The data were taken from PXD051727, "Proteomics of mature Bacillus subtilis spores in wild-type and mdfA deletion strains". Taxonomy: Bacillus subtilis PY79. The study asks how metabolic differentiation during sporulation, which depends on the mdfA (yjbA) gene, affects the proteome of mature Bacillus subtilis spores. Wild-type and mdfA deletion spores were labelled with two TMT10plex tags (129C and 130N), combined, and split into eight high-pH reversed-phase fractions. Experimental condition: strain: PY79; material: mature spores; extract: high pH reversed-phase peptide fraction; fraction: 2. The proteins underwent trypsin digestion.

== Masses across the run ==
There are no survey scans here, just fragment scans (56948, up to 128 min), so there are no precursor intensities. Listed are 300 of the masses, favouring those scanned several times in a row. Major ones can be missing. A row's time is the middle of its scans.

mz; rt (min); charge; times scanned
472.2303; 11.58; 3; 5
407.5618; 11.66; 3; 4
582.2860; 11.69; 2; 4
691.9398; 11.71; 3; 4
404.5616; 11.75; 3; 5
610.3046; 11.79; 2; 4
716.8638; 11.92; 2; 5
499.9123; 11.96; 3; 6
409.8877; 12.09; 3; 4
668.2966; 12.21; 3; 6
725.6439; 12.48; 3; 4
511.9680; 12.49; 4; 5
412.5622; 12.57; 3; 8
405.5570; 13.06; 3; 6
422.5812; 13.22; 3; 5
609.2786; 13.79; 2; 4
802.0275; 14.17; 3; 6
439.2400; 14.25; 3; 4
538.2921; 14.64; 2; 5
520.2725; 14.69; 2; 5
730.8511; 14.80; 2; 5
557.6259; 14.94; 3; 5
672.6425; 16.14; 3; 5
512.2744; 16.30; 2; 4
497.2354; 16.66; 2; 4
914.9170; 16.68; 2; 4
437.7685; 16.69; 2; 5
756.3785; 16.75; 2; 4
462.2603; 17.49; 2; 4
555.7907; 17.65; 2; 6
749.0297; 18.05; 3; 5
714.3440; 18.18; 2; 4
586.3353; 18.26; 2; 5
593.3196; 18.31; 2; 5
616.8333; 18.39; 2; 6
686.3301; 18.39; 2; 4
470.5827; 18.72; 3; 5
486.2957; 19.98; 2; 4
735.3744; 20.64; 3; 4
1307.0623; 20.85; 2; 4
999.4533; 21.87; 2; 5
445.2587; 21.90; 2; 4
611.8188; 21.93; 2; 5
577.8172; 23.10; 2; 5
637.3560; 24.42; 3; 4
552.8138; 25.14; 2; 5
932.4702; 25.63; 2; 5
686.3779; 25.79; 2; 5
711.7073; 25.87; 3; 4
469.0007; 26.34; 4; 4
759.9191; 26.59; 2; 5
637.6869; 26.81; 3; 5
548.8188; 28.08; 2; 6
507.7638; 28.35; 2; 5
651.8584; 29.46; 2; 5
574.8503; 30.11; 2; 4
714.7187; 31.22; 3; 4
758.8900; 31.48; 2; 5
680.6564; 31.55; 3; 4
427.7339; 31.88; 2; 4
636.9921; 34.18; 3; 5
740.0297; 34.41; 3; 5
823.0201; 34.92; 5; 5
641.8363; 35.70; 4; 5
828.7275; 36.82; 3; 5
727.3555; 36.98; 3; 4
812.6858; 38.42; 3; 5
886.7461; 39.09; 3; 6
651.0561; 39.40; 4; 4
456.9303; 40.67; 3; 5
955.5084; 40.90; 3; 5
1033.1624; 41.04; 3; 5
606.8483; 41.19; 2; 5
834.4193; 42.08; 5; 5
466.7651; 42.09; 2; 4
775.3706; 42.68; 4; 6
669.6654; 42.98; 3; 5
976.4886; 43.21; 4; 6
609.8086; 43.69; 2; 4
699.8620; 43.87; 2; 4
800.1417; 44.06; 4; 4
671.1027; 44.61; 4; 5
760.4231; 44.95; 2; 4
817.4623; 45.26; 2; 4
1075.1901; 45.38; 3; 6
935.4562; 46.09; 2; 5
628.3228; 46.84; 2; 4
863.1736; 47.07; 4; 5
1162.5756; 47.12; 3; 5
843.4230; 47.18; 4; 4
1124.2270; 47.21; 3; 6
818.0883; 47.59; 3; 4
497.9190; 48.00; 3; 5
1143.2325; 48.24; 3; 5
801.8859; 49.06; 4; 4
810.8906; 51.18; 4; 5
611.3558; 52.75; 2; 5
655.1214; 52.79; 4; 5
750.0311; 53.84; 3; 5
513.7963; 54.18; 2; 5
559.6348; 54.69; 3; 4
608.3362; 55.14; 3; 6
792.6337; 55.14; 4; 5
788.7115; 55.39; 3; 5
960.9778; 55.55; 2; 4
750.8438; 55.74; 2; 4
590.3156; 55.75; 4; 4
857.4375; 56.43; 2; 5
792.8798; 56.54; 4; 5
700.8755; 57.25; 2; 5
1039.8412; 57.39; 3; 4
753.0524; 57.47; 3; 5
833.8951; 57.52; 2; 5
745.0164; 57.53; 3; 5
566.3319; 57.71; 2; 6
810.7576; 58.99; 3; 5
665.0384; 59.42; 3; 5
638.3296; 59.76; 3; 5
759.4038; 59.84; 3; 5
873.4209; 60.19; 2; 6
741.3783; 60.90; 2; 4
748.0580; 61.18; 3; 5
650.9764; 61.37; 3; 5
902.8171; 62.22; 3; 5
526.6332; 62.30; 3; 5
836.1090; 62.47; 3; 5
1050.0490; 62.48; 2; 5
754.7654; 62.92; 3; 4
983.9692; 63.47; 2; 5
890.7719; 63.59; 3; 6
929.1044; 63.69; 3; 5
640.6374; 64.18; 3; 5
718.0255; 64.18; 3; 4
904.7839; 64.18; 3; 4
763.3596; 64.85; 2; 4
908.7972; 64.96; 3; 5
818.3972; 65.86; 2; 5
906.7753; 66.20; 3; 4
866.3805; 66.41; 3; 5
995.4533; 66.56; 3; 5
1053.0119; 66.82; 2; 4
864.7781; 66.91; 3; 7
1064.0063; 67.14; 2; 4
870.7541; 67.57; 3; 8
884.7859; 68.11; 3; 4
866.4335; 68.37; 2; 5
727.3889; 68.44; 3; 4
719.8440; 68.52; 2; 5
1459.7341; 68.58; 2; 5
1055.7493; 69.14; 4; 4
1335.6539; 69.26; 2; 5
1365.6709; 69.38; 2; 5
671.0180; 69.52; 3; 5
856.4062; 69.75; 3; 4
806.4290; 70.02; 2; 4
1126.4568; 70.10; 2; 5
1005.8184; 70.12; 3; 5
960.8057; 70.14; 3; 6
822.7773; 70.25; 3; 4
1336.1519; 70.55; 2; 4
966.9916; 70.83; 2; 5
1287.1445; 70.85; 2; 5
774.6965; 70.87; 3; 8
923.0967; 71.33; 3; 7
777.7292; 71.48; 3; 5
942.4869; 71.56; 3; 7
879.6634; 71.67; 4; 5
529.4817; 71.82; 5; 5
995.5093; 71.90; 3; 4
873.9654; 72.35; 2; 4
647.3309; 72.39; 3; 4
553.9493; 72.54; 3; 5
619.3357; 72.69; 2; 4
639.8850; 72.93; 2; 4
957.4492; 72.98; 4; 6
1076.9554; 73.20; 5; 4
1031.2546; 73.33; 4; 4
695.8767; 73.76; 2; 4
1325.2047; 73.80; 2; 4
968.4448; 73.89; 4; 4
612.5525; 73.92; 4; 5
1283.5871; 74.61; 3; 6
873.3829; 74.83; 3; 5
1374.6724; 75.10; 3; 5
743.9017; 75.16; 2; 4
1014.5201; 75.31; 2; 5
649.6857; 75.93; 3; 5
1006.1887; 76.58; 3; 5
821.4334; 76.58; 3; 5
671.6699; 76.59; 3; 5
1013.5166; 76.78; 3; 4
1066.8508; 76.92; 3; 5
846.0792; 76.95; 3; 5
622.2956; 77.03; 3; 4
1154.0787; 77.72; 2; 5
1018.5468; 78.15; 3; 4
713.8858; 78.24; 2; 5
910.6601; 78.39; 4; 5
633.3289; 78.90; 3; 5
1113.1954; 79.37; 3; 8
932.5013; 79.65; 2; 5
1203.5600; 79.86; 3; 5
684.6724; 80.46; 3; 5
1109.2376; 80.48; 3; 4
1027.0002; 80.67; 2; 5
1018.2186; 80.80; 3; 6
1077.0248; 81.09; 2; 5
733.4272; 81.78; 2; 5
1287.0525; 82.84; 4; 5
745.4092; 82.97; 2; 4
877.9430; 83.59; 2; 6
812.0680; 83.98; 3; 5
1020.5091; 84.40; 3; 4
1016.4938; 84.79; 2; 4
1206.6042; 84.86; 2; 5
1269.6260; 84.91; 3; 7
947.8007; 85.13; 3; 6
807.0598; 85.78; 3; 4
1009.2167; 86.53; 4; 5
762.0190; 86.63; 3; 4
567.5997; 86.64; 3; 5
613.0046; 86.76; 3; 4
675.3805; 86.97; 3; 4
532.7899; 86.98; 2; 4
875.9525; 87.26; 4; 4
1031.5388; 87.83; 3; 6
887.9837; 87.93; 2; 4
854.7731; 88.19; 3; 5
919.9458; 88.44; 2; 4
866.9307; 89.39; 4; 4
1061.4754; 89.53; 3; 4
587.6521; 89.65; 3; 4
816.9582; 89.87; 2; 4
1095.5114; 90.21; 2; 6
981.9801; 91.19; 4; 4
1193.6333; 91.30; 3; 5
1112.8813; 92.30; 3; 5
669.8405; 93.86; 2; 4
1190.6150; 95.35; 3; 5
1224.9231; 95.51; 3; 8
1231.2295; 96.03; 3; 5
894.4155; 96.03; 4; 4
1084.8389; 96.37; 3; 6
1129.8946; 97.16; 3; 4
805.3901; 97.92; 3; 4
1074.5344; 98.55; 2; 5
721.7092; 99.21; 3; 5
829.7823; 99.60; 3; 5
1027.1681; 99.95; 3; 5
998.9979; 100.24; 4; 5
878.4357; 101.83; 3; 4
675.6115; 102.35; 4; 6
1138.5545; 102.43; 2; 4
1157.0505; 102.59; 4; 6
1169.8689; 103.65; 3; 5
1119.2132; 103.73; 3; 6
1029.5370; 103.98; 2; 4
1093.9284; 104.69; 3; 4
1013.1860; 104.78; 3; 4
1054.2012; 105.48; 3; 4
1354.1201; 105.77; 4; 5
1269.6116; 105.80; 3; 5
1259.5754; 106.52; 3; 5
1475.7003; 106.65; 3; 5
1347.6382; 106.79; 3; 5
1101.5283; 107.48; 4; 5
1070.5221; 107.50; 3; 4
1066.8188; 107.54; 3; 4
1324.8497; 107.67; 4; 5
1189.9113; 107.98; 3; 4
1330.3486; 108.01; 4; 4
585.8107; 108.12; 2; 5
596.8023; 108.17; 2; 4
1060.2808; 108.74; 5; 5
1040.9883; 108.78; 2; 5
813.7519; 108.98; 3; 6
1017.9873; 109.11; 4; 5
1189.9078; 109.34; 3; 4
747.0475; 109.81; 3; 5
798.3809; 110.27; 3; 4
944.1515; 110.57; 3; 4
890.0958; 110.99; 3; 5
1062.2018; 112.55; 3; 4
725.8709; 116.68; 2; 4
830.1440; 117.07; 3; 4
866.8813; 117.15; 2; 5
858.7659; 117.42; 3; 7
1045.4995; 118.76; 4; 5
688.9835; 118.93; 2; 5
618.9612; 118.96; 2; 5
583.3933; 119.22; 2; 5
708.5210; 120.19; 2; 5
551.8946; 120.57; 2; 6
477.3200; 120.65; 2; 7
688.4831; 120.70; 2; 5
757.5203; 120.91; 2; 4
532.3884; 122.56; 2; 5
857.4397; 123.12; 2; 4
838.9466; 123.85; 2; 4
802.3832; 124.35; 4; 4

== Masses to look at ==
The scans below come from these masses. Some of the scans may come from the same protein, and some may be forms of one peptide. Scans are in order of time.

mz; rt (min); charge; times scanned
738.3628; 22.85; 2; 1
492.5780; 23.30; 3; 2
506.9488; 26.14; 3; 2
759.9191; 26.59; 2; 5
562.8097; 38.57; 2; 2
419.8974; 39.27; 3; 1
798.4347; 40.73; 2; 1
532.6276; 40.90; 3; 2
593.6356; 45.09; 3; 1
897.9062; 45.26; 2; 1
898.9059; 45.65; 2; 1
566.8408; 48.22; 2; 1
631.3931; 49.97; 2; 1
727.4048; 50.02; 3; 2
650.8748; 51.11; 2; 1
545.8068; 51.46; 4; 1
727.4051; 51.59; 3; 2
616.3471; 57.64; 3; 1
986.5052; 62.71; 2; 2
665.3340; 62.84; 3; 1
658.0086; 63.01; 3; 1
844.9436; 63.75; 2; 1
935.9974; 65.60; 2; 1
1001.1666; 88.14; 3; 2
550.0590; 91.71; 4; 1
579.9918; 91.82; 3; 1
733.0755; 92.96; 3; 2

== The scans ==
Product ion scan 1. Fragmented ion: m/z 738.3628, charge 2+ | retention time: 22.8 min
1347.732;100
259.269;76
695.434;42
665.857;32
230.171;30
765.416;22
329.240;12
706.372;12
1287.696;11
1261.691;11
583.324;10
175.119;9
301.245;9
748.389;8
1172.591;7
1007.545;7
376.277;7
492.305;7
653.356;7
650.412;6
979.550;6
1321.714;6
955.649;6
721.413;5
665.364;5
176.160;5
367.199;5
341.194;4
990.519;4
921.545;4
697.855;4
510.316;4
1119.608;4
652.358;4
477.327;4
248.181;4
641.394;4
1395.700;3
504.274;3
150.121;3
Proposed sequence: [+229.1629]-TRYDLEM[+15.9949]M[+15.9949]R, fairly confident
Protein: UvrABC system protein B (uvrB, P37954)
Ions assigned:
175.119 y1
765.416 b4
1007.545 b6
504.274 b6++
748.389 b4-NH3
990.519 b6-NH3
230.171 whole tag

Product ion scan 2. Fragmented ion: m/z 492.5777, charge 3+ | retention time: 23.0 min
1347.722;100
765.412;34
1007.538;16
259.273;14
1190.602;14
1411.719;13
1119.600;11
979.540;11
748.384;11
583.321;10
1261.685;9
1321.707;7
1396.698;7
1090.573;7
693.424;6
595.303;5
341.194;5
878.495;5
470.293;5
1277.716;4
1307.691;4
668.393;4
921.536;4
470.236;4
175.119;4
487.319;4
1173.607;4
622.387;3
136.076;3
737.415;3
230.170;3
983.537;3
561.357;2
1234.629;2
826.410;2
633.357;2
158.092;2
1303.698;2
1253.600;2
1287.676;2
The same neutral mass as scan 1, in a different charge state and at about the same time. Shared peaks include scan 1's b4, b6 and y1.
Proposed sequence: [+229.1629]-TRYDLEM[+15.9949]M[+15.9949]R, confident
Protein: UvrABC system protein B (uvrB, P37954)
Ions assigned:
175.119 y1
487.319 b2
765.412 b4
878.495 b5
1007.538 b6
158.092 y1-NH3
470.293 b2-NH3
633.357 b3-NH3
748.384 b4-NH3
1090.573 b7-CH4SO
622.387 a3
737.415 a4
979.540 a6
136.076 immonium Y
230.170 whole tag

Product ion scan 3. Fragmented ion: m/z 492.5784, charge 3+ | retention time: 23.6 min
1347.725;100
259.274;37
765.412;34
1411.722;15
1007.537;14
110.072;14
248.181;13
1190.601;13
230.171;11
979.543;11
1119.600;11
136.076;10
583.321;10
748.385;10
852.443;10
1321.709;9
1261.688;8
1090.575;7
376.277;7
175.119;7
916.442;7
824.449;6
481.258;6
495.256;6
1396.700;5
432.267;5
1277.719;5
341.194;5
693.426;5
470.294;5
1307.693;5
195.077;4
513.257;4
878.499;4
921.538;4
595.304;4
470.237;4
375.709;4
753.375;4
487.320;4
The same precursor as scan 2. The peaks in common include scan 2's b2, b4, b5, b6 and y1.
Proposed sequence: [+229.1629]-TRYDLEM[+15.9949]M[+15.9949]R, confident
Protein: UvrABC system protein B (uvrB, P37954)
Ions assigned:
175.119 y1
487.320 b2
765.412 b4
878.499 b5
1007.537 b6
470.294 b2-NH3
748.385 b4-NH3
1090.575 b7-CH4SO
979.543 a6
136.076 immonium Y
230.171 whole tag

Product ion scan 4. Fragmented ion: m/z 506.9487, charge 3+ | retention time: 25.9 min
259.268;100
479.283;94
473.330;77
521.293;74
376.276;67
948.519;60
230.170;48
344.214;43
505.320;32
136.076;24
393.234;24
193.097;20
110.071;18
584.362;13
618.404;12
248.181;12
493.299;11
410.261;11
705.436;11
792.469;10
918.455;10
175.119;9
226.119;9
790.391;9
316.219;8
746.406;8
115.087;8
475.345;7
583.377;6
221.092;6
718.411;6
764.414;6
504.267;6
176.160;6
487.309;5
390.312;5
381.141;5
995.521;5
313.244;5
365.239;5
Proposed sequence: [+229.1629]-YQPQGDQPK[+229.1629], confident
Protein: UvrABC system protein B (uvrB, P37954)
Ions assigned:
376.276 y1
473.330 y2
393.234 b1
521.293 b2
746.406 b4
918.455 b6
583.377 y3-H2O
584.362 y3-NH3
504.267 b2-NH3
365.239 a1
493.299 a2
718.411 a4
136.076 immonium Y
230.170 whole tag

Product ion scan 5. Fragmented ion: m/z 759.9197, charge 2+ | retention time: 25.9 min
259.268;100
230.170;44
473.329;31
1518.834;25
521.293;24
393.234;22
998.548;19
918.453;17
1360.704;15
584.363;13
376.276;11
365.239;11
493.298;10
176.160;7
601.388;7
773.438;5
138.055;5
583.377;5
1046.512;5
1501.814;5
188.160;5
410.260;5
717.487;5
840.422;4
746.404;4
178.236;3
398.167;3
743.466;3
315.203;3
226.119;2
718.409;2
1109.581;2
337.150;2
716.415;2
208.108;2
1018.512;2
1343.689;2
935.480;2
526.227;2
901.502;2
The same neutral mass as scan 4, in a different charge state and at about the same time. Recurring here: scan 4's b1, b2, b4, b6, y1 and y2.
Proposed sequence: [+229.1629]-YQPQGDQPK[+229.1629], confident
Protein: UvrABC system protein B (uvrB, P37954)
Ions assigned:
376.276 y1
473.329 y2
601.388 y3
716.415 y4
773.438 y5
901.502 y6
998.548 y7
393.234 b1
521.293 b2
746.404 b4
918.453 b6
1046.512 b7
583.377 y3-H2O
584.363 y3-NH3
1109.581 y8-NH3
365.239 a1
493.298 a2
718.409 a4
1018.512 a7
1518.834 parent
226.119 int(QP)
398.167 int(PQGD)
526.227 int(PQGDQ)
230.170 whole tag

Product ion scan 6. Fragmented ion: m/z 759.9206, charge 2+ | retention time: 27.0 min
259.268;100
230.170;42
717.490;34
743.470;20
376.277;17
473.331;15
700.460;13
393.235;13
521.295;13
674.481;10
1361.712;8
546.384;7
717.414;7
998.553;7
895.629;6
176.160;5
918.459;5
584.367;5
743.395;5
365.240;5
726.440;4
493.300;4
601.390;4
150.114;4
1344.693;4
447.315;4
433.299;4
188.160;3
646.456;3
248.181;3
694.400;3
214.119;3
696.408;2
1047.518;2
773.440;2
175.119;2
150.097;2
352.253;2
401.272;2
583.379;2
Same precursor as scan 5. Recurring here: scan 5's b1, b2, b6, y1, y2, y3, y5 and y7.
Proposed sequence: [+229.1629]-YQPQGDQPK[+229.1629], confident
Protein: UvrABC system protein B (uvrB, P37954)
Ions assigned:
376.277 y1
473.331 y2
601.390 y3
773.440 y5
998.553 y7
393.235 b1
521.295 b2
918.459 b6
583.379 y3-H2O
584.367 y3-NH3
365.240 a1
493.300 a2
230.170 whole tag

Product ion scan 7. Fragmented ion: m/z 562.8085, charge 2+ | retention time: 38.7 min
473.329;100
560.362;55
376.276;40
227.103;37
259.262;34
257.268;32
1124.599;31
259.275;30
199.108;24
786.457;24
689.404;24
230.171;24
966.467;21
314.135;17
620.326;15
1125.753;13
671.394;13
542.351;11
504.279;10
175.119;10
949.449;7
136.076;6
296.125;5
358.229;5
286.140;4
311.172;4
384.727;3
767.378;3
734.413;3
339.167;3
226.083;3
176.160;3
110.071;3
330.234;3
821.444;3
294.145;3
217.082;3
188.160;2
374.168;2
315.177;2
Proposed sequence: [+229.1629]-QFDISER selected as M+1, doubtful
Protein: Putative NAD(P)H nitroreductase YodC (yodC, P81102), if the peptide is right
Ions assigned:
175.119 y1
504.279 y4
358.229 b1
620.326 b3
374.168 y3-NH3
330.234 a1
230.171 whole tag

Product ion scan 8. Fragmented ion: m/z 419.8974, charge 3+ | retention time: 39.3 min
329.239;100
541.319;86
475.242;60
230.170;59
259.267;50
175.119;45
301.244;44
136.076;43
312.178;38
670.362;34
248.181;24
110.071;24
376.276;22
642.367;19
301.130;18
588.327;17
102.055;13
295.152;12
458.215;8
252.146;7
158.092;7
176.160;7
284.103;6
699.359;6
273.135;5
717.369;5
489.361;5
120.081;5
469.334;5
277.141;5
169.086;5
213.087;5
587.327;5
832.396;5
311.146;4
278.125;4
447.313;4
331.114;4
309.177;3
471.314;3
Proposed sequence: [+229.1629]-VPDELYHR, confident
Protein: Uncharacterized protein YdfG (ydfG, P96684)
Ions assigned:
175.119 y1
312.178 y2
475.242 y3
588.327 y4
717.369 y5
832.396 y6
329.239 b1
541.319 b3
670.362 b4
158.092 y1-NH3
295.152 y2-NH3
458.215 y3-NH3
699.359 y5-H2O
301.244 a1
642.367 a4
213.087 int(PD)
273.135 int(YH-CO)
301.130 int(YH)
102.055 immonium E
110.071 immonium H
136.076 immonium Y
230.170 whole tag

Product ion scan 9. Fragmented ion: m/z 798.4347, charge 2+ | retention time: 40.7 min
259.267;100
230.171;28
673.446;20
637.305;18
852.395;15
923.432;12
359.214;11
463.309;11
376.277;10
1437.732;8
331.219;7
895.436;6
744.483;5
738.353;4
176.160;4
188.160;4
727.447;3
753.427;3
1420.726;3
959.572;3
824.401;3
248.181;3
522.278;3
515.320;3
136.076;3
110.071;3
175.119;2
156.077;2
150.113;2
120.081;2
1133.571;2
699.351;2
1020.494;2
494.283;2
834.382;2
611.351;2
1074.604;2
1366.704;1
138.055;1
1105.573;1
Proposed sequence: [+229.1629]-EYDTNAPISK[+229.1629], confident
Protein: Putative NAD(P)H nitroreductase YodC (yodC, P81102)
Ions assigned:
376.277 y1
463.309 y2
673.446 y4
744.483 y5
959.572 y7
1074.604 y8
359.214 b1
522.278 b2
637.305 b3
738.353 b4
852.395 b5
923.432 b6
1020.494 b7
1133.571 b8
834.382 b5-H2O
331.219 a1
494.283 a2
824.401 a5
895.436 a6
1105.573 a8
136.076 immonium Y
230.171 whole tag

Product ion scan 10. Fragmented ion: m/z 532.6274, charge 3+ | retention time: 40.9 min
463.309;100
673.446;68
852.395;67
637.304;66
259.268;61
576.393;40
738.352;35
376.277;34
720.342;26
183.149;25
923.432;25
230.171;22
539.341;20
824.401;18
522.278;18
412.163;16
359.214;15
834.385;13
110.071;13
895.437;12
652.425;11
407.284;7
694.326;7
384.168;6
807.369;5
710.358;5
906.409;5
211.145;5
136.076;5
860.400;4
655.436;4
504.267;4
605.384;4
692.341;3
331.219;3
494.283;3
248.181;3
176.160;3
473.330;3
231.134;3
The same neutral mass as scan 9, at another charge and at about the same time. Recurring here: scan 9's b2, b3, b4, b5, b6, y1, y2 and y4.
Proposed sequence: [+229.1629]-EYDTNAPISK[+229.1629], confident
Protein: Putative NAD(P)H nitroreductase YodC (yodC, P81102)
Ions assigned:
376.277 y1
463.309 y2
576.393 y3
673.446 y4
359.214 b1
522.278 b2
637.304 b3
738.352 b4
852.395 b5
923.432 b6
655.436 y4-H2O
504.267 b2-H2O
720.342 b4-H2O
834.385 b5-H2O
906.409 b6-NH3
331.219 a1
494.283 a2
710.358 a4
824.401 a5
895.437 a6
183.149 int(PI-CO)
211.145 int(PI)
136.076 immonium Y
230.171 whole tag

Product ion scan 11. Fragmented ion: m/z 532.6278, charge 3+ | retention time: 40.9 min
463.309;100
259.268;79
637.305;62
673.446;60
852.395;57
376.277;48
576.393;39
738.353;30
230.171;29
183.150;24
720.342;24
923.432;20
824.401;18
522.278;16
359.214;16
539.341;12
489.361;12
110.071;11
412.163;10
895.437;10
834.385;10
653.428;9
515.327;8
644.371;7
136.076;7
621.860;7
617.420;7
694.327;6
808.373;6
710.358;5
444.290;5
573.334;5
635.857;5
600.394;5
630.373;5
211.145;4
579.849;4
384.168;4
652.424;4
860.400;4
Same precursor as scan 10 and at about the same time. Shared peaks include scan 10's b3, b4, b5, b6, y1, y2, y3 and y4.
Proposed sequence: [+229.1629]-EYDTNAPISK[+229.1629], confident
Protein: Putative NAD(P)H nitroreductase YodC (yodC, P81102)
Ions assigned:
376.277 y1
463.309 y2
576.393 y3
673.446 y4
359.214 b1
522.278 b2
637.305 b3
738.353 b4
852.395 b5
923.432 b6
720.342 b4-H2O
834.385 b5-H2O
710.358 a4
824.401 a5
895.437 a6
183.150 int(PI-CO)
211.145 int(PI)
136.076 immonium Y
230.171 whole tag

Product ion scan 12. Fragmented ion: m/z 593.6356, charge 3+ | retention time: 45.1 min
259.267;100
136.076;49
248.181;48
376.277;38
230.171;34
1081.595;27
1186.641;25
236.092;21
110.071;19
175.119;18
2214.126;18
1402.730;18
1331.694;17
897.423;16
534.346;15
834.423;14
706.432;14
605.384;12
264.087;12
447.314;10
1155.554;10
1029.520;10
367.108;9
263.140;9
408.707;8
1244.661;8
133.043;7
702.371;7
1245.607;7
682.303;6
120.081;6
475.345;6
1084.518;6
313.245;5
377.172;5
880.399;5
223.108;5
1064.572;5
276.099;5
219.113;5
Proposed sequence: [+229.1629]-NDFIDEAADGVDIR, doubtful / [+229.1629]-RNPIGSENM[+15.9949]TGMAR, doubtful
Protein: Contact-dependent growth inhibition system immunity protein (P5658_25230, A0AC61Z3I1), if the peptide is right
Ions assigned for the leading candidate:
175.119 y1
408.707 y8++
834.423 b5
1155.554 y11-H2O
702.371 b4-NH3
120.081 immonium F
230.171 whole tag

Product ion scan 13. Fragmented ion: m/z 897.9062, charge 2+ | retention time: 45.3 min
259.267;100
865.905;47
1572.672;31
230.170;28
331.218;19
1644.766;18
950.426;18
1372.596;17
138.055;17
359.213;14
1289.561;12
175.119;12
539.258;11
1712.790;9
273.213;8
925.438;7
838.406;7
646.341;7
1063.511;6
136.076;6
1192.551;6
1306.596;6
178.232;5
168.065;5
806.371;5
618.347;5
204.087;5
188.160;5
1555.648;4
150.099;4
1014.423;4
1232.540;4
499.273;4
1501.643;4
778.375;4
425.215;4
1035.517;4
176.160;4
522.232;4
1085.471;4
Proposed sequence: [+229.1629]-EM[+15.9949]GFC[+57.0215]SGIENYSR, confident
Protein: UvrABC system protein B (uvrB, P37954)
Ions assigned:
175.119 y1
425.215 y3
539.258 y4
838.406 y7
925.438 y8
1085.471 y9
1232.540 y10
1289.561 y11
359.213 b1
1014.423 b7
522.232 y4-NH3
1372.596 y12-CH4SO
499.273 b3-CH4SO
646.341 b4-CH4SO
806.371 b5-CH4SO
950.426 b7-CH4SO
1063.511 b8-CH4SO
1192.551 b9-CH4SO
1306.596 b10-CH4SO
331.218 a1
865.905 parent-CH4SO++
136.076 immonium Y
230.170 whole tag

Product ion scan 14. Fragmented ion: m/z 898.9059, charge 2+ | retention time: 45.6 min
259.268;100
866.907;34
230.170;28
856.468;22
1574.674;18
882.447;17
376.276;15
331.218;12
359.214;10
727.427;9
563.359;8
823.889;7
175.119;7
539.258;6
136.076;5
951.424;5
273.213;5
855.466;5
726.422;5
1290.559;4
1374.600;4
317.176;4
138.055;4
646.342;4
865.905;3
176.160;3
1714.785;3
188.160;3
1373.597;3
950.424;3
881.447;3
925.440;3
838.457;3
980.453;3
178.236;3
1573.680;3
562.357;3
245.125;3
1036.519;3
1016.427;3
Proposed sequence: [+229.1629]-EM[+15.9949]GFC[+57.0215]SGIENYSR selected as M+2, leaning
Protein: UvrABC system protein B (uvrB, P37954), if the peptide is right
Ions assigned:
175.119 y1
539.258 y4
925.440 y8
359.214 b1
245.125 y2-NH3
646.342 b4-CH4SO
950.424 b7-CH4SO
331.218 a1
865.905 parent-CH4SO++
136.076 immonium Y
230.170 whole tag
951.424 b7-CH4SO M+1

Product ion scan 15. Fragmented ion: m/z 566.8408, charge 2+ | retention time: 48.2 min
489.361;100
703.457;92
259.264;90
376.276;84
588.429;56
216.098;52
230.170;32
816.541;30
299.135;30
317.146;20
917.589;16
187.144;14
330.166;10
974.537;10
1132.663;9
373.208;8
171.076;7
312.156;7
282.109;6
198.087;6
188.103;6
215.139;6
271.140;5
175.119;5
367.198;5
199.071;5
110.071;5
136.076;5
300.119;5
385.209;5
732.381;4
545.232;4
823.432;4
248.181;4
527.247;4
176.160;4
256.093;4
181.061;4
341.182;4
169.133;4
Proposed sequence: TNTLDVLK[+229.1629], confident
Protein: Putative NAD(P)H nitroreductase YodC (yodC, P81102)
Ions assigned:
376.276 y1
489.361 y2
588.429 y3
703.457 y4
816.541 y5
917.589 y6
216.098 b2
317.146 b3
198.087 b2-H2O
199.071 b2-NH3
299.135 b3-H2O
300.119 b3-NH3
527.247 b5-H2O
188.103 a2
187.144 int(TL-CO)
215.139 int(TL)
312.156 int(TLD-H2O)
330.166 int(TLD)
230.170 whole tag

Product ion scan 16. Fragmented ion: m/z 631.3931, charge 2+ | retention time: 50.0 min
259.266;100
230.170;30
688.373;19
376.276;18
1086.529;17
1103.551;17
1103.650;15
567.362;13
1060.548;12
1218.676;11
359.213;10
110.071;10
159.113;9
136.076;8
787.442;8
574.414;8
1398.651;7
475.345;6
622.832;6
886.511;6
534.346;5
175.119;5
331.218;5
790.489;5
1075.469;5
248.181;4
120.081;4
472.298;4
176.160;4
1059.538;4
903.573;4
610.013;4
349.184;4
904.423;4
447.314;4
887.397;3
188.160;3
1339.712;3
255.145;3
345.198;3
Proposed sequence: [+229.1629]-EITDVVK[+229.1629], confident
Protein: Transaldolase (tal, P19669)
Ions assigned:
376.276 y1
475.345 y2
574.414 y3
790.489 y5
903.573 y6
359.213 b1
472.298 b2
688.373 b4
787.442 b5
886.511 b6
331.218 a1
230.170 whole tag

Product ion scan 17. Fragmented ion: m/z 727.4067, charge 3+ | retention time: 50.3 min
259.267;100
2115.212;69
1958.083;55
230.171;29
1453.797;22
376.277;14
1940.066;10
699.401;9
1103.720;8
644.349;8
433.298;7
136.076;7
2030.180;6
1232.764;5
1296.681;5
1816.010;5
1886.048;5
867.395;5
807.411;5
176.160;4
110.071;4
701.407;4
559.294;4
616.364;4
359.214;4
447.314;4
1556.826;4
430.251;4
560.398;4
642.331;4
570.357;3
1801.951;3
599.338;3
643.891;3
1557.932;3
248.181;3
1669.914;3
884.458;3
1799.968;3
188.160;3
Proposed sequence: [+229.1629]-AEEM[+15.9949]IEEGK[+229.1629]ELAK[+229.1629], fairly confident
Protein: Transaldolase (tal, P19669)
Ions assigned:
376.277 y1
447.314 y2
560.398 y3
1103.720 y6
1232.764 y7
430.251 b2
559.294 b3
1557.932 y10-CH4SO
1816.010 y12-CH4SO
642.331 b4-CH4SO
884.458 b6-CH4SO
1556.826 b10-CH4SO
1669.914 b11-CH4SO
230.171 whole tag

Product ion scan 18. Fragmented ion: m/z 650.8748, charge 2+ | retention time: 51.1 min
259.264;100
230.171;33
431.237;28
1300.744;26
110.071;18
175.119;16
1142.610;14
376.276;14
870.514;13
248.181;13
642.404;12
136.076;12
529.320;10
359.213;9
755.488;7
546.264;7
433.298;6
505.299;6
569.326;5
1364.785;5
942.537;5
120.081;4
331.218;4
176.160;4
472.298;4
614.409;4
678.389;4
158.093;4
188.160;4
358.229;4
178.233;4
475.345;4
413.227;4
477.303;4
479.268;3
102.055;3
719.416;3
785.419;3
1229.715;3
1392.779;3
Proposed sequence: [+229.1629]-ELGLLN[+0.9840]QQR, confident
Protein: Nucleoside permease NupC (nupC, P39141)
Ions assigned:
175.119 y1
431.237 y3
546.264 y4
942.537 y8
359.213 b1
472.298 b2
529.320 b3
642.404 b4
755.488 b5
870.514 b6
158.093 y1-NH3
413.227 y3-H2O
331.218 a1
614.409 a4
1300.744 parent
102.055 immonium E
230.171 whole tag

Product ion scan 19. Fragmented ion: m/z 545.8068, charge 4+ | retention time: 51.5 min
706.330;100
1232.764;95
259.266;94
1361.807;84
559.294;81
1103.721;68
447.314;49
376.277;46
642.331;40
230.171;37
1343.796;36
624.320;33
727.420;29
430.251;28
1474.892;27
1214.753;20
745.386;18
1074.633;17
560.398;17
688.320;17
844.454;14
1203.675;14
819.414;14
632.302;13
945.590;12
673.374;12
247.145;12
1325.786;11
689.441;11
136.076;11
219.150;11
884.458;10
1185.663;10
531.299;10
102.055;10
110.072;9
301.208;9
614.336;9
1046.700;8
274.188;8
The same neutral mass as scan 17, at another charge. The peaks in common include scan 17's b2, b3, y1, y2, y3, y6 and y7.
Proposed sequence: [+229.1629]-AEEM[+15.9949]IEEGK[+229.1629]ELAK[+229.1629], confident
Protein: Transaldolase (tal, P19669)
Ions assigned:
376.277 y1
447.314 y2
560.398 y3
689.441 y4
1046.700 y5
1103.721 y6
1232.764 y7
1361.807 y8
1474.892 y9
301.208 b1
430.251 b2
559.294 b3
706.330 b4
819.414 b5
1214.753 y7-H2O
1343.796 y8-H2O
642.331 b4-CH4SO
688.320 b4-H2O
884.458 b6-CH4SO
531.299 a3
673.374 int(EEGK[+229.1629])
102.055 immonium E
230.171 whole tag

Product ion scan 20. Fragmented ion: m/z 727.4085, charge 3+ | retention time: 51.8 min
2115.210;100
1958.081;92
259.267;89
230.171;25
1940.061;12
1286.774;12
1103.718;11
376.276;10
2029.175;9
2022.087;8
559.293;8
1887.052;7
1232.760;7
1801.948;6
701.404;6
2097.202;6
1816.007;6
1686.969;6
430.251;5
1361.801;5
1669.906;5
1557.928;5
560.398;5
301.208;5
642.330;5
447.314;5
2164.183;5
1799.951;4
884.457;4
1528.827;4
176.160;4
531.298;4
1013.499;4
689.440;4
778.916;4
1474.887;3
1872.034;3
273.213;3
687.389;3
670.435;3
Same precursor as scan 17, but 2 min later. Shared peaks include that scan's b2, b3, y1, y2, y3, y6 and y7.
Proposed sequence: [+229.1629]-AEEM[+15.9949]IEEGK[+229.1629]ELAK[+229.1629], fairly confident
Protein: Transaldolase (tal, P19669)
Ions assigned:
376.276 y1
447.314 y2
560.398 y3
689.440 y4
1103.718 y6
1232.760 y7
1361.801 y8
1474.887 y9
301.208 b1
430.251 b2
559.293 b3
1557.928 y10-CH4SO
1686.969 y11-CH4SO
1816.007 y12-CH4SO
642.330 b4-CH4SO
884.457 b6-CH4SO
1013.499 b7-CH4SO
1669.906 b11-CH4SO
273.213 a1
531.298 a3
230.171 whole tag

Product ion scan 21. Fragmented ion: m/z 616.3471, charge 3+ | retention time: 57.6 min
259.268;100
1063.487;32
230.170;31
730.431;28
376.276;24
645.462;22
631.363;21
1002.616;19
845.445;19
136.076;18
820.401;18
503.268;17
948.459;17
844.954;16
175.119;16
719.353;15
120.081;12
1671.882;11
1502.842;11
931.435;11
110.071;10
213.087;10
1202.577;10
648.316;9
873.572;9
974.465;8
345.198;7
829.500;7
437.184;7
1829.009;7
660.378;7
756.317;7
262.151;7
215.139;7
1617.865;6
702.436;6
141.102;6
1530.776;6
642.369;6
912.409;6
Proposed sequence: [+229.1629]-DASINDEIDK[+229.1629]LR, confident
Protein: UvrABC system protein B (uvrB, P37954)
Ions assigned:
175.119 y1
645.462 y3
873.572 y5
1002.616 y6
1502.842 y11
345.198 b1
503.268 b3
974.465 b7
1202.577 b9
230.170 whole tag

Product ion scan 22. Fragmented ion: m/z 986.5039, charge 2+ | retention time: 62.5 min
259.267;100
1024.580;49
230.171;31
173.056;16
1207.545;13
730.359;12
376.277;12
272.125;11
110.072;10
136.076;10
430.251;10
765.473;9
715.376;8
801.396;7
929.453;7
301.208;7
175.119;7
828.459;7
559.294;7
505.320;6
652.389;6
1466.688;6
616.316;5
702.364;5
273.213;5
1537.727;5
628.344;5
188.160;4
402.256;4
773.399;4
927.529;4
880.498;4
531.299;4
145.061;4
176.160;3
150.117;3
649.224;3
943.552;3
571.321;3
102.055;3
Proposed sequence: [+229.1629]-AEEGNAQYDLFEK[+229.1629], confident
Protein: Putative monooxygenase YcnE (ycnE, P94425)
Ions assigned:
376.277 y1
505.320 y2
652.389 y3
765.473 y4
880.498 y5
301.208 b1
430.251 b2
559.294 b3
616.316 b4
730.359 b5
801.396 b6
929.453 b7
1207.545 b9
273.213 a1
402.256 a2
531.299 a3
702.364 a5
773.399 a6
102.055 immonium E
136.076 immonium Y
230.171 whole tag

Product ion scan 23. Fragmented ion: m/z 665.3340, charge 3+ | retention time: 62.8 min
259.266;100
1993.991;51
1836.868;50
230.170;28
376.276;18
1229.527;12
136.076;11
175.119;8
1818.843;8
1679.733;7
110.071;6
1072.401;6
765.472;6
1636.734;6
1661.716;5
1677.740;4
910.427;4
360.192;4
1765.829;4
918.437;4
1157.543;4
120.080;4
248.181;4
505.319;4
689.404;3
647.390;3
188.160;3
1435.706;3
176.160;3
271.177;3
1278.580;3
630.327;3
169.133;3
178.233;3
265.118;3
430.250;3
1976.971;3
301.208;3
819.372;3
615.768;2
Relative to scan 22, the neutral mass is about 21.99 Da heavier. Shared peaks include scan 22's b1, b2, y1, y2 and y4. Shifted by that mass: scan 22's b9 to 1229.527.
Proposed sequence: [+229.1629]-AEEGNAQYDLFEK[+229.1629], carrying a sodium ion in place of a proton (+21.982 Da) at an undetermined site, leaning
Protein: Putative monooxygenase YcnE (ycnE, P94425), if the peptide is right
Ions assigned:
376.276 y1
505.319 y2
765.472 y4
1435.706 y10
301.208 b1
430.250 b2
1229.527 b9
1993.991 parent
120.080 immonium F
136.076 immonium Y
230.170 whole tag

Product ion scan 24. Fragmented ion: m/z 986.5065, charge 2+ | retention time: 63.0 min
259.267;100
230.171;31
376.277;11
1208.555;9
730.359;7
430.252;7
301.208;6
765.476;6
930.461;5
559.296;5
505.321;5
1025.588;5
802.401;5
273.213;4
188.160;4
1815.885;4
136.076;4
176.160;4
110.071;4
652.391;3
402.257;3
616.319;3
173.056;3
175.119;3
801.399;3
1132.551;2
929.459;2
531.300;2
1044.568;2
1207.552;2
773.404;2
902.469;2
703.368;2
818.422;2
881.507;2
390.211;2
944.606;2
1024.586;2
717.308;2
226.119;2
Same precursor as scan 22. Recurring here: that scan's b5, b6, b7, b9, y1, y2, y3 and y4.
Proposed sequence: [+229.1629]-AEEGNAQYDLFEK[+229.1629], confident
Protein: Putative monooxygenase YcnE (ycnE, P94425)
Ions assigned:
376.277 y1
505.321 y2
652.391 y3
765.476 y4
301.208 b1
430.252 b2
559.296 b3
616.319 b4
730.359 b5
801.399 b6
929.459 b7
1207.552 b9
273.213 a1
402.257 a2
531.300 a3
773.404 a6
136.076 immonium Y
230.171 whole tag

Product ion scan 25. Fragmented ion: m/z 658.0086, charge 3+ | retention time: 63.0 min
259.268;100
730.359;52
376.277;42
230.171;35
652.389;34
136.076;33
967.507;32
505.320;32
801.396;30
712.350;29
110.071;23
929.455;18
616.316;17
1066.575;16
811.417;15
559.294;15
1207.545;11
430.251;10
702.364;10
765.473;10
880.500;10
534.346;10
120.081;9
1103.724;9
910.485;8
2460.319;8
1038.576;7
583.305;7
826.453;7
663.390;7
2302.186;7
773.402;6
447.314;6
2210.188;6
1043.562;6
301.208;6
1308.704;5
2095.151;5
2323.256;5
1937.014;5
The same neutral mass as scan 24, in a different charge state and at about the same time. Recurring here: that scan's b5, b6, b7, b9, y1, y2, y3 and y4.
Proposed sequence: [+229.1629]-AEEGNAQYDLFEK[+229.1629], confident
Protein: Putative monooxygenase YcnE (ycnE, P94425)
Ions assigned:
376.277 y1
505.320 y2
652.389 y3
765.473 y4
880.500 y5
1043.562 y6
301.208 b1
430.251 b2
559.294 b3
616.316 b4
730.359 b5
801.396 b6
929.455 b7
1207.545 b9
712.350 b5-H2O
702.364 a5
773.402 a6
120.081 immonium F
136.076 immonium Y
230.171 whole tag

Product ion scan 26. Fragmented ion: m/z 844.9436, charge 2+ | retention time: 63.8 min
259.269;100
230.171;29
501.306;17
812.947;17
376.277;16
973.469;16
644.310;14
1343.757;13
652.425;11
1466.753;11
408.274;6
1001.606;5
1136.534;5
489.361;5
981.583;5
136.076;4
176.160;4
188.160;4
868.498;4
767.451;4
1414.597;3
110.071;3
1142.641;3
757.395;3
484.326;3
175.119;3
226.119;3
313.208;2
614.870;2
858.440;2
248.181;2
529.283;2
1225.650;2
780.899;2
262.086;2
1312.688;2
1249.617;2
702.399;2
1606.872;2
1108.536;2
Proposed sequence: [+229.1629]-M[+15.9949]SEDLTDYLK[+229.1629], confident
Protein: UvrABC system protein B (uvrB, P37954)
Ions assigned:
376.277 y1
489.361 y2
652.425 y3
767.451 y4
868.498 y5
981.583 y6
1225.650 y8
1312.688 y9
529.283 b3-CH4SO
644.310 b4-CH4SO
757.395 b5-CH4SO
858.440 b6-CH4SO
973.469 b7-CH4SO
1136.534 b8-CH4SO
1249.617 b9-CH4SO
812.947 parent-CH4SO++
136.076 immonium Y
230.171 whole tag

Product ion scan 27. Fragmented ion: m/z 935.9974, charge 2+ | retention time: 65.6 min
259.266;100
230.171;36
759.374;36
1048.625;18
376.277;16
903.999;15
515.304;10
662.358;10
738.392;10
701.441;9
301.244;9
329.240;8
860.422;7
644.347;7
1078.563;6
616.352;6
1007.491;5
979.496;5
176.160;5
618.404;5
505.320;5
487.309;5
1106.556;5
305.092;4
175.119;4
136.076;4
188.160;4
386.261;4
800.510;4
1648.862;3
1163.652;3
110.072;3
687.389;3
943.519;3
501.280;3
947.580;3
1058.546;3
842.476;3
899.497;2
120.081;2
Proposed sequence: [+229.1629]-VGEEN[+0.9840]TFVM[+15.9949]LEK[+229.1629], confident
Protein: Putative monooxygenase YcnE (ycnE, P94425)
Ions assigned:
376.277 y1
505.320 y2
618.404 y3
329.240 b1
386.261 b2
515.304 b3
644.347 b4
759.374 b5
860.422 b6
1007.491 b7
1106.556 b8
701.441 y4-CH4SO
800.510 y5-CH4SO
947.580 y6-CH4SO
1048.625 y7-CH4SO
1163.652 y8-CH4SO
301.244 a1
487.309 a3
616.352 a4
979.496 a7
1078.563 a8
903.999 parent-CH4SO++
120.081 immonium F
230.171 whole tag

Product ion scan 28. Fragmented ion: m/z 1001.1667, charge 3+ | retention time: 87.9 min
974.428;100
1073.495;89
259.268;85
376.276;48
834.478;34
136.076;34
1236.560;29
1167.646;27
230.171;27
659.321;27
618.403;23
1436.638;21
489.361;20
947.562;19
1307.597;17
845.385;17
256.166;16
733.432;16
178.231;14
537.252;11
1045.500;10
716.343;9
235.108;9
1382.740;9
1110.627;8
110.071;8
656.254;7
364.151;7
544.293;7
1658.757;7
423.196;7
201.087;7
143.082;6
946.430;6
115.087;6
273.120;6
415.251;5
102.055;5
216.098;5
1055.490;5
Proposed sequence: [+229.1629]-ANENGEEVYAELASQGYITDEIK[+229.1629], fairly confident
Protein: Putative NAD(P)H nitroreductase YodC (yodC, P81102)
Ions assigned:
376.276 y1
489.361 y2
618.403 y3
733.432 y4
834.478 y5
947.562 y6
1110.627 y7
1167.646 y8
1382.740 y10
415.251 b2
544.293 b3
1055.490 b8-NH3
273.120 int(SQG)
364.151 int(YAE)
102.055 immonium E
136.076 immonium Y
230.171 whole tag

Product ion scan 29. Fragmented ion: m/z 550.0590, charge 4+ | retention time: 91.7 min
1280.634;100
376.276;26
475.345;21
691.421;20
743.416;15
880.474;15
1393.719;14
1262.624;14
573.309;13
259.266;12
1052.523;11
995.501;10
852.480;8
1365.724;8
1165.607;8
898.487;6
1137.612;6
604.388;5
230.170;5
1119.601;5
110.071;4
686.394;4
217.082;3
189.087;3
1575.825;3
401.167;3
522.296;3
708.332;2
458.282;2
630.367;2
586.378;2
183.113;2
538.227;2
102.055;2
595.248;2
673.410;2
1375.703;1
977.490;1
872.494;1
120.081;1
Proposed sequence: [+229.1629]-LDDIGHN[+0.9840]GLDLISEVK[+229.1629], confident
Protein: Transaldolase (tal, P19669)
Ions assigned:
376.276 y1
475.345 y2
604.388 y3
691.421 y4
458.282 b2
573.309 b3
686.394 b4
743.416 b5
880.474 b6
995.501 b7
1052.523 b8
1165.607 b9
1280.634 b10
1393.719 b11
586.378 y3-H2O
673.410 y4-H2O
977.490 b7-H2O
1262.624 b10-H2O
1375.703 b11-H2O
1575.825 b13-H2O
852.480 a6
1137.612 a9
1365.724 a11
189.087 int(SE-CO)
217.082 int(SE)
401.167 int(DDIG)
102.055 immonium E
110.071 immonium H
230.170 whole tag

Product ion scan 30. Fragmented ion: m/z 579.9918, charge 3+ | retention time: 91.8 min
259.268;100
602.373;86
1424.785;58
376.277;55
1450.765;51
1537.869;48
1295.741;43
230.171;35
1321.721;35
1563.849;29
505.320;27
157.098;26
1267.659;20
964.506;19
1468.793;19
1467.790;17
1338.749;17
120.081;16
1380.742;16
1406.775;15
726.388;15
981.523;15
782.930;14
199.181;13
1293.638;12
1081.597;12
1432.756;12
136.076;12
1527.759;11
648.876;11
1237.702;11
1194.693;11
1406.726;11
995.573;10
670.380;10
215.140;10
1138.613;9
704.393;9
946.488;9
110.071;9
Proposed sequence: unassigned

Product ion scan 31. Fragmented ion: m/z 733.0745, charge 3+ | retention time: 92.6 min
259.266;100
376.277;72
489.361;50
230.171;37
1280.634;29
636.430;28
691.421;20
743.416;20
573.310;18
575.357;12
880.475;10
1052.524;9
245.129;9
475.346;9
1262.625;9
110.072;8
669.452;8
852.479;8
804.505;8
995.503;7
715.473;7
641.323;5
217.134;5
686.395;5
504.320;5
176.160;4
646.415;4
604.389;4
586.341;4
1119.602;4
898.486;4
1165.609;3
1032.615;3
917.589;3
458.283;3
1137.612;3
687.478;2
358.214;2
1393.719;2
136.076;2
The same neutral mass as scan 29, in a different charge state. Shared peaks include that scan's b8, b9, b10, b11, y1, y2, y3 and y4.
Proposed sequence: [+229.1629]-LDDIGHN[+0.9840]GLDLISEVK[+229.1629], confident
Protein: Transaldolase (tal, P19669)
Ions assigned:
376.277 y1
475.346 y2
604.389 y3
691.421 y4
804.505 y5
917.589 y6
1032.615 y7
458.283 b2
573.310 b3
686.395 b4
743.416 b5
880.475 b6
995.503 b7
1052.524 b8
1165.609 b9
1280.634 b10
1393.719 b11
1262.625 b10-H2O
852.479 a6
1137.612 a9
110.072 immonium H
230.171 whole tag

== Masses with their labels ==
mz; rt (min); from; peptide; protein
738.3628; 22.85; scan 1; [+229.1629]-TRYDLEM[+15.9949]M[+15.9949]R; uvrB
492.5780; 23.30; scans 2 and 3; [+229.1629]-TRYDLEM[+15.9949]M[+15.9949]R; uvrB
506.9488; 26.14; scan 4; [+229.1629]-YQPQGDQPK[+229.1629]; uvrB
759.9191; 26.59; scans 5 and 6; [+229.1629]-YQPQGDQPK[+229.1629]; uvrB
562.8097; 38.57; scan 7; [+229.1629]-QFDISER selected as M+1 (only a guess); yodC, if the peptide is right
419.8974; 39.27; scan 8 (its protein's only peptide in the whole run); [+229.1629]-VPDELYHR; ydfG (rests on one peptide)
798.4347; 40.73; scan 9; [+229.1629]-EYDTNAPISK[+229.1629]; yodC
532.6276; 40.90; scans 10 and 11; [+229.1629]-EYDTNAPISK[+229.1629]; yodC
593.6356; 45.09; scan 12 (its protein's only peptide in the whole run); [+229.1629]-NDFIDEAADGVDIR (only a guess); Contact-dependent growth inhibition system immunity protein (A0AC61Z3I1), if the peptide is right (rests on one peptide)
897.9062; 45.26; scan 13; [+229.1629]-EM[+15.9949]GFC[+57.0215]SGIENYSR; uvrB
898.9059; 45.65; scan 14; [+229.1629]-EM[+15.9949]GFC[+57.0215]SGIENYSR selected as M+2 (uncertain); uvrB, if the peptide is right
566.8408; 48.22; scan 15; TNTLDVLK[+229.1629]; yodC
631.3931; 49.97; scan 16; [+229.1629]-EITDVVK[+229.1629]; tal
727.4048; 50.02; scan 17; [+229.1629]-AEEM[+15.9949]IEEGK[+229.1629]ELAK[+229.1629]; tal
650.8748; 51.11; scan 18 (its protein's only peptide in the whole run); [+229.1629]-ELGLLN[+0.9840]QQR; nupC (rests on one peptide)
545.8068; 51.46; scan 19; [+229.1629]-AEEM[+15.9949]IEEGK[+229.1629]ELAK[+229.1629]; tal
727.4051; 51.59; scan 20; [+229.1629]-AEEM[+15.9949]IEEGK[+229.1629]ELAK[+229.1629]; tal
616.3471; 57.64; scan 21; [+229.1629]-DASINDEIDK[+229.1629]LR; uvrB
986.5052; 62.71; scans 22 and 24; [+229.1629]-AEEGNAQYDLFEK[+229.1629]; ycnE
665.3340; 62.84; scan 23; [+229.1629]-AEEGNAQYDLFEK[+229.1629], carrying a sodium ion in place of a proton (+21.982 Da) at an undetermined site (uncertain); ycnE, if the peptide is right
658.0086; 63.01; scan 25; [+229.1629]-AEEGNAQYDLFEK[+229.1629]; ycnE
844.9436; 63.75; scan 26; [+229.1629]-M[+15.9949]SEDLTDYLK[+229.1629]; uvrB
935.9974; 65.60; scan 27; [+229.1629]-VGEEN[+0.9840]TFVM[+15.9949]LEK[+229.1629]; ycnE
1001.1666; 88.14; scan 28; [+229.1629]-ANENGEEVYAELASQGYITDEIK[+229.1629]; yodC
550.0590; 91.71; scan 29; [+229.1629]-LDDIGHN[+0.9840]GLDLISEVK[+229.1629]; tal
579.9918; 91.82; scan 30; no label; -
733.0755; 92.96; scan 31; [+229.1629]-LDDIGHN[+0.9840]GLDLISEVK[+229.1629]; tal

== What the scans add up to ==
- Scans 1, 2, 3, 4, 5, 6, 13, 21 and 26: 5 peptides of UvrABC system protein B (uvrB, P37954). These scans cover residues 11-19, 112-123, 290-311 and 457-466 of its 661 residues. Scan 14 may belong here too.
- Scans 9, 10, 11, 15 and 28: 3 peptides of Putative NAD(P)H nitroreductase YodC (yodC, P81102). These scans cover residues 2-9, 16-25 and 86-108 of its 202 residues. Scan 7 may belong here too.
- Scans 16, 17, 19, 20, 29 and 31: 3 peptides of Transaldolase (tal, P19669). These scans cover residues 46-52, 64-76 and 134-149 of its 212 residues.
- Scans 22, 24, 25 and 27: 2 peptides of Putative monooxygenase YcnE (ycnE, P94425). These scans cover residues 31-55 of its 95 residues. Scan 23 may belong here too.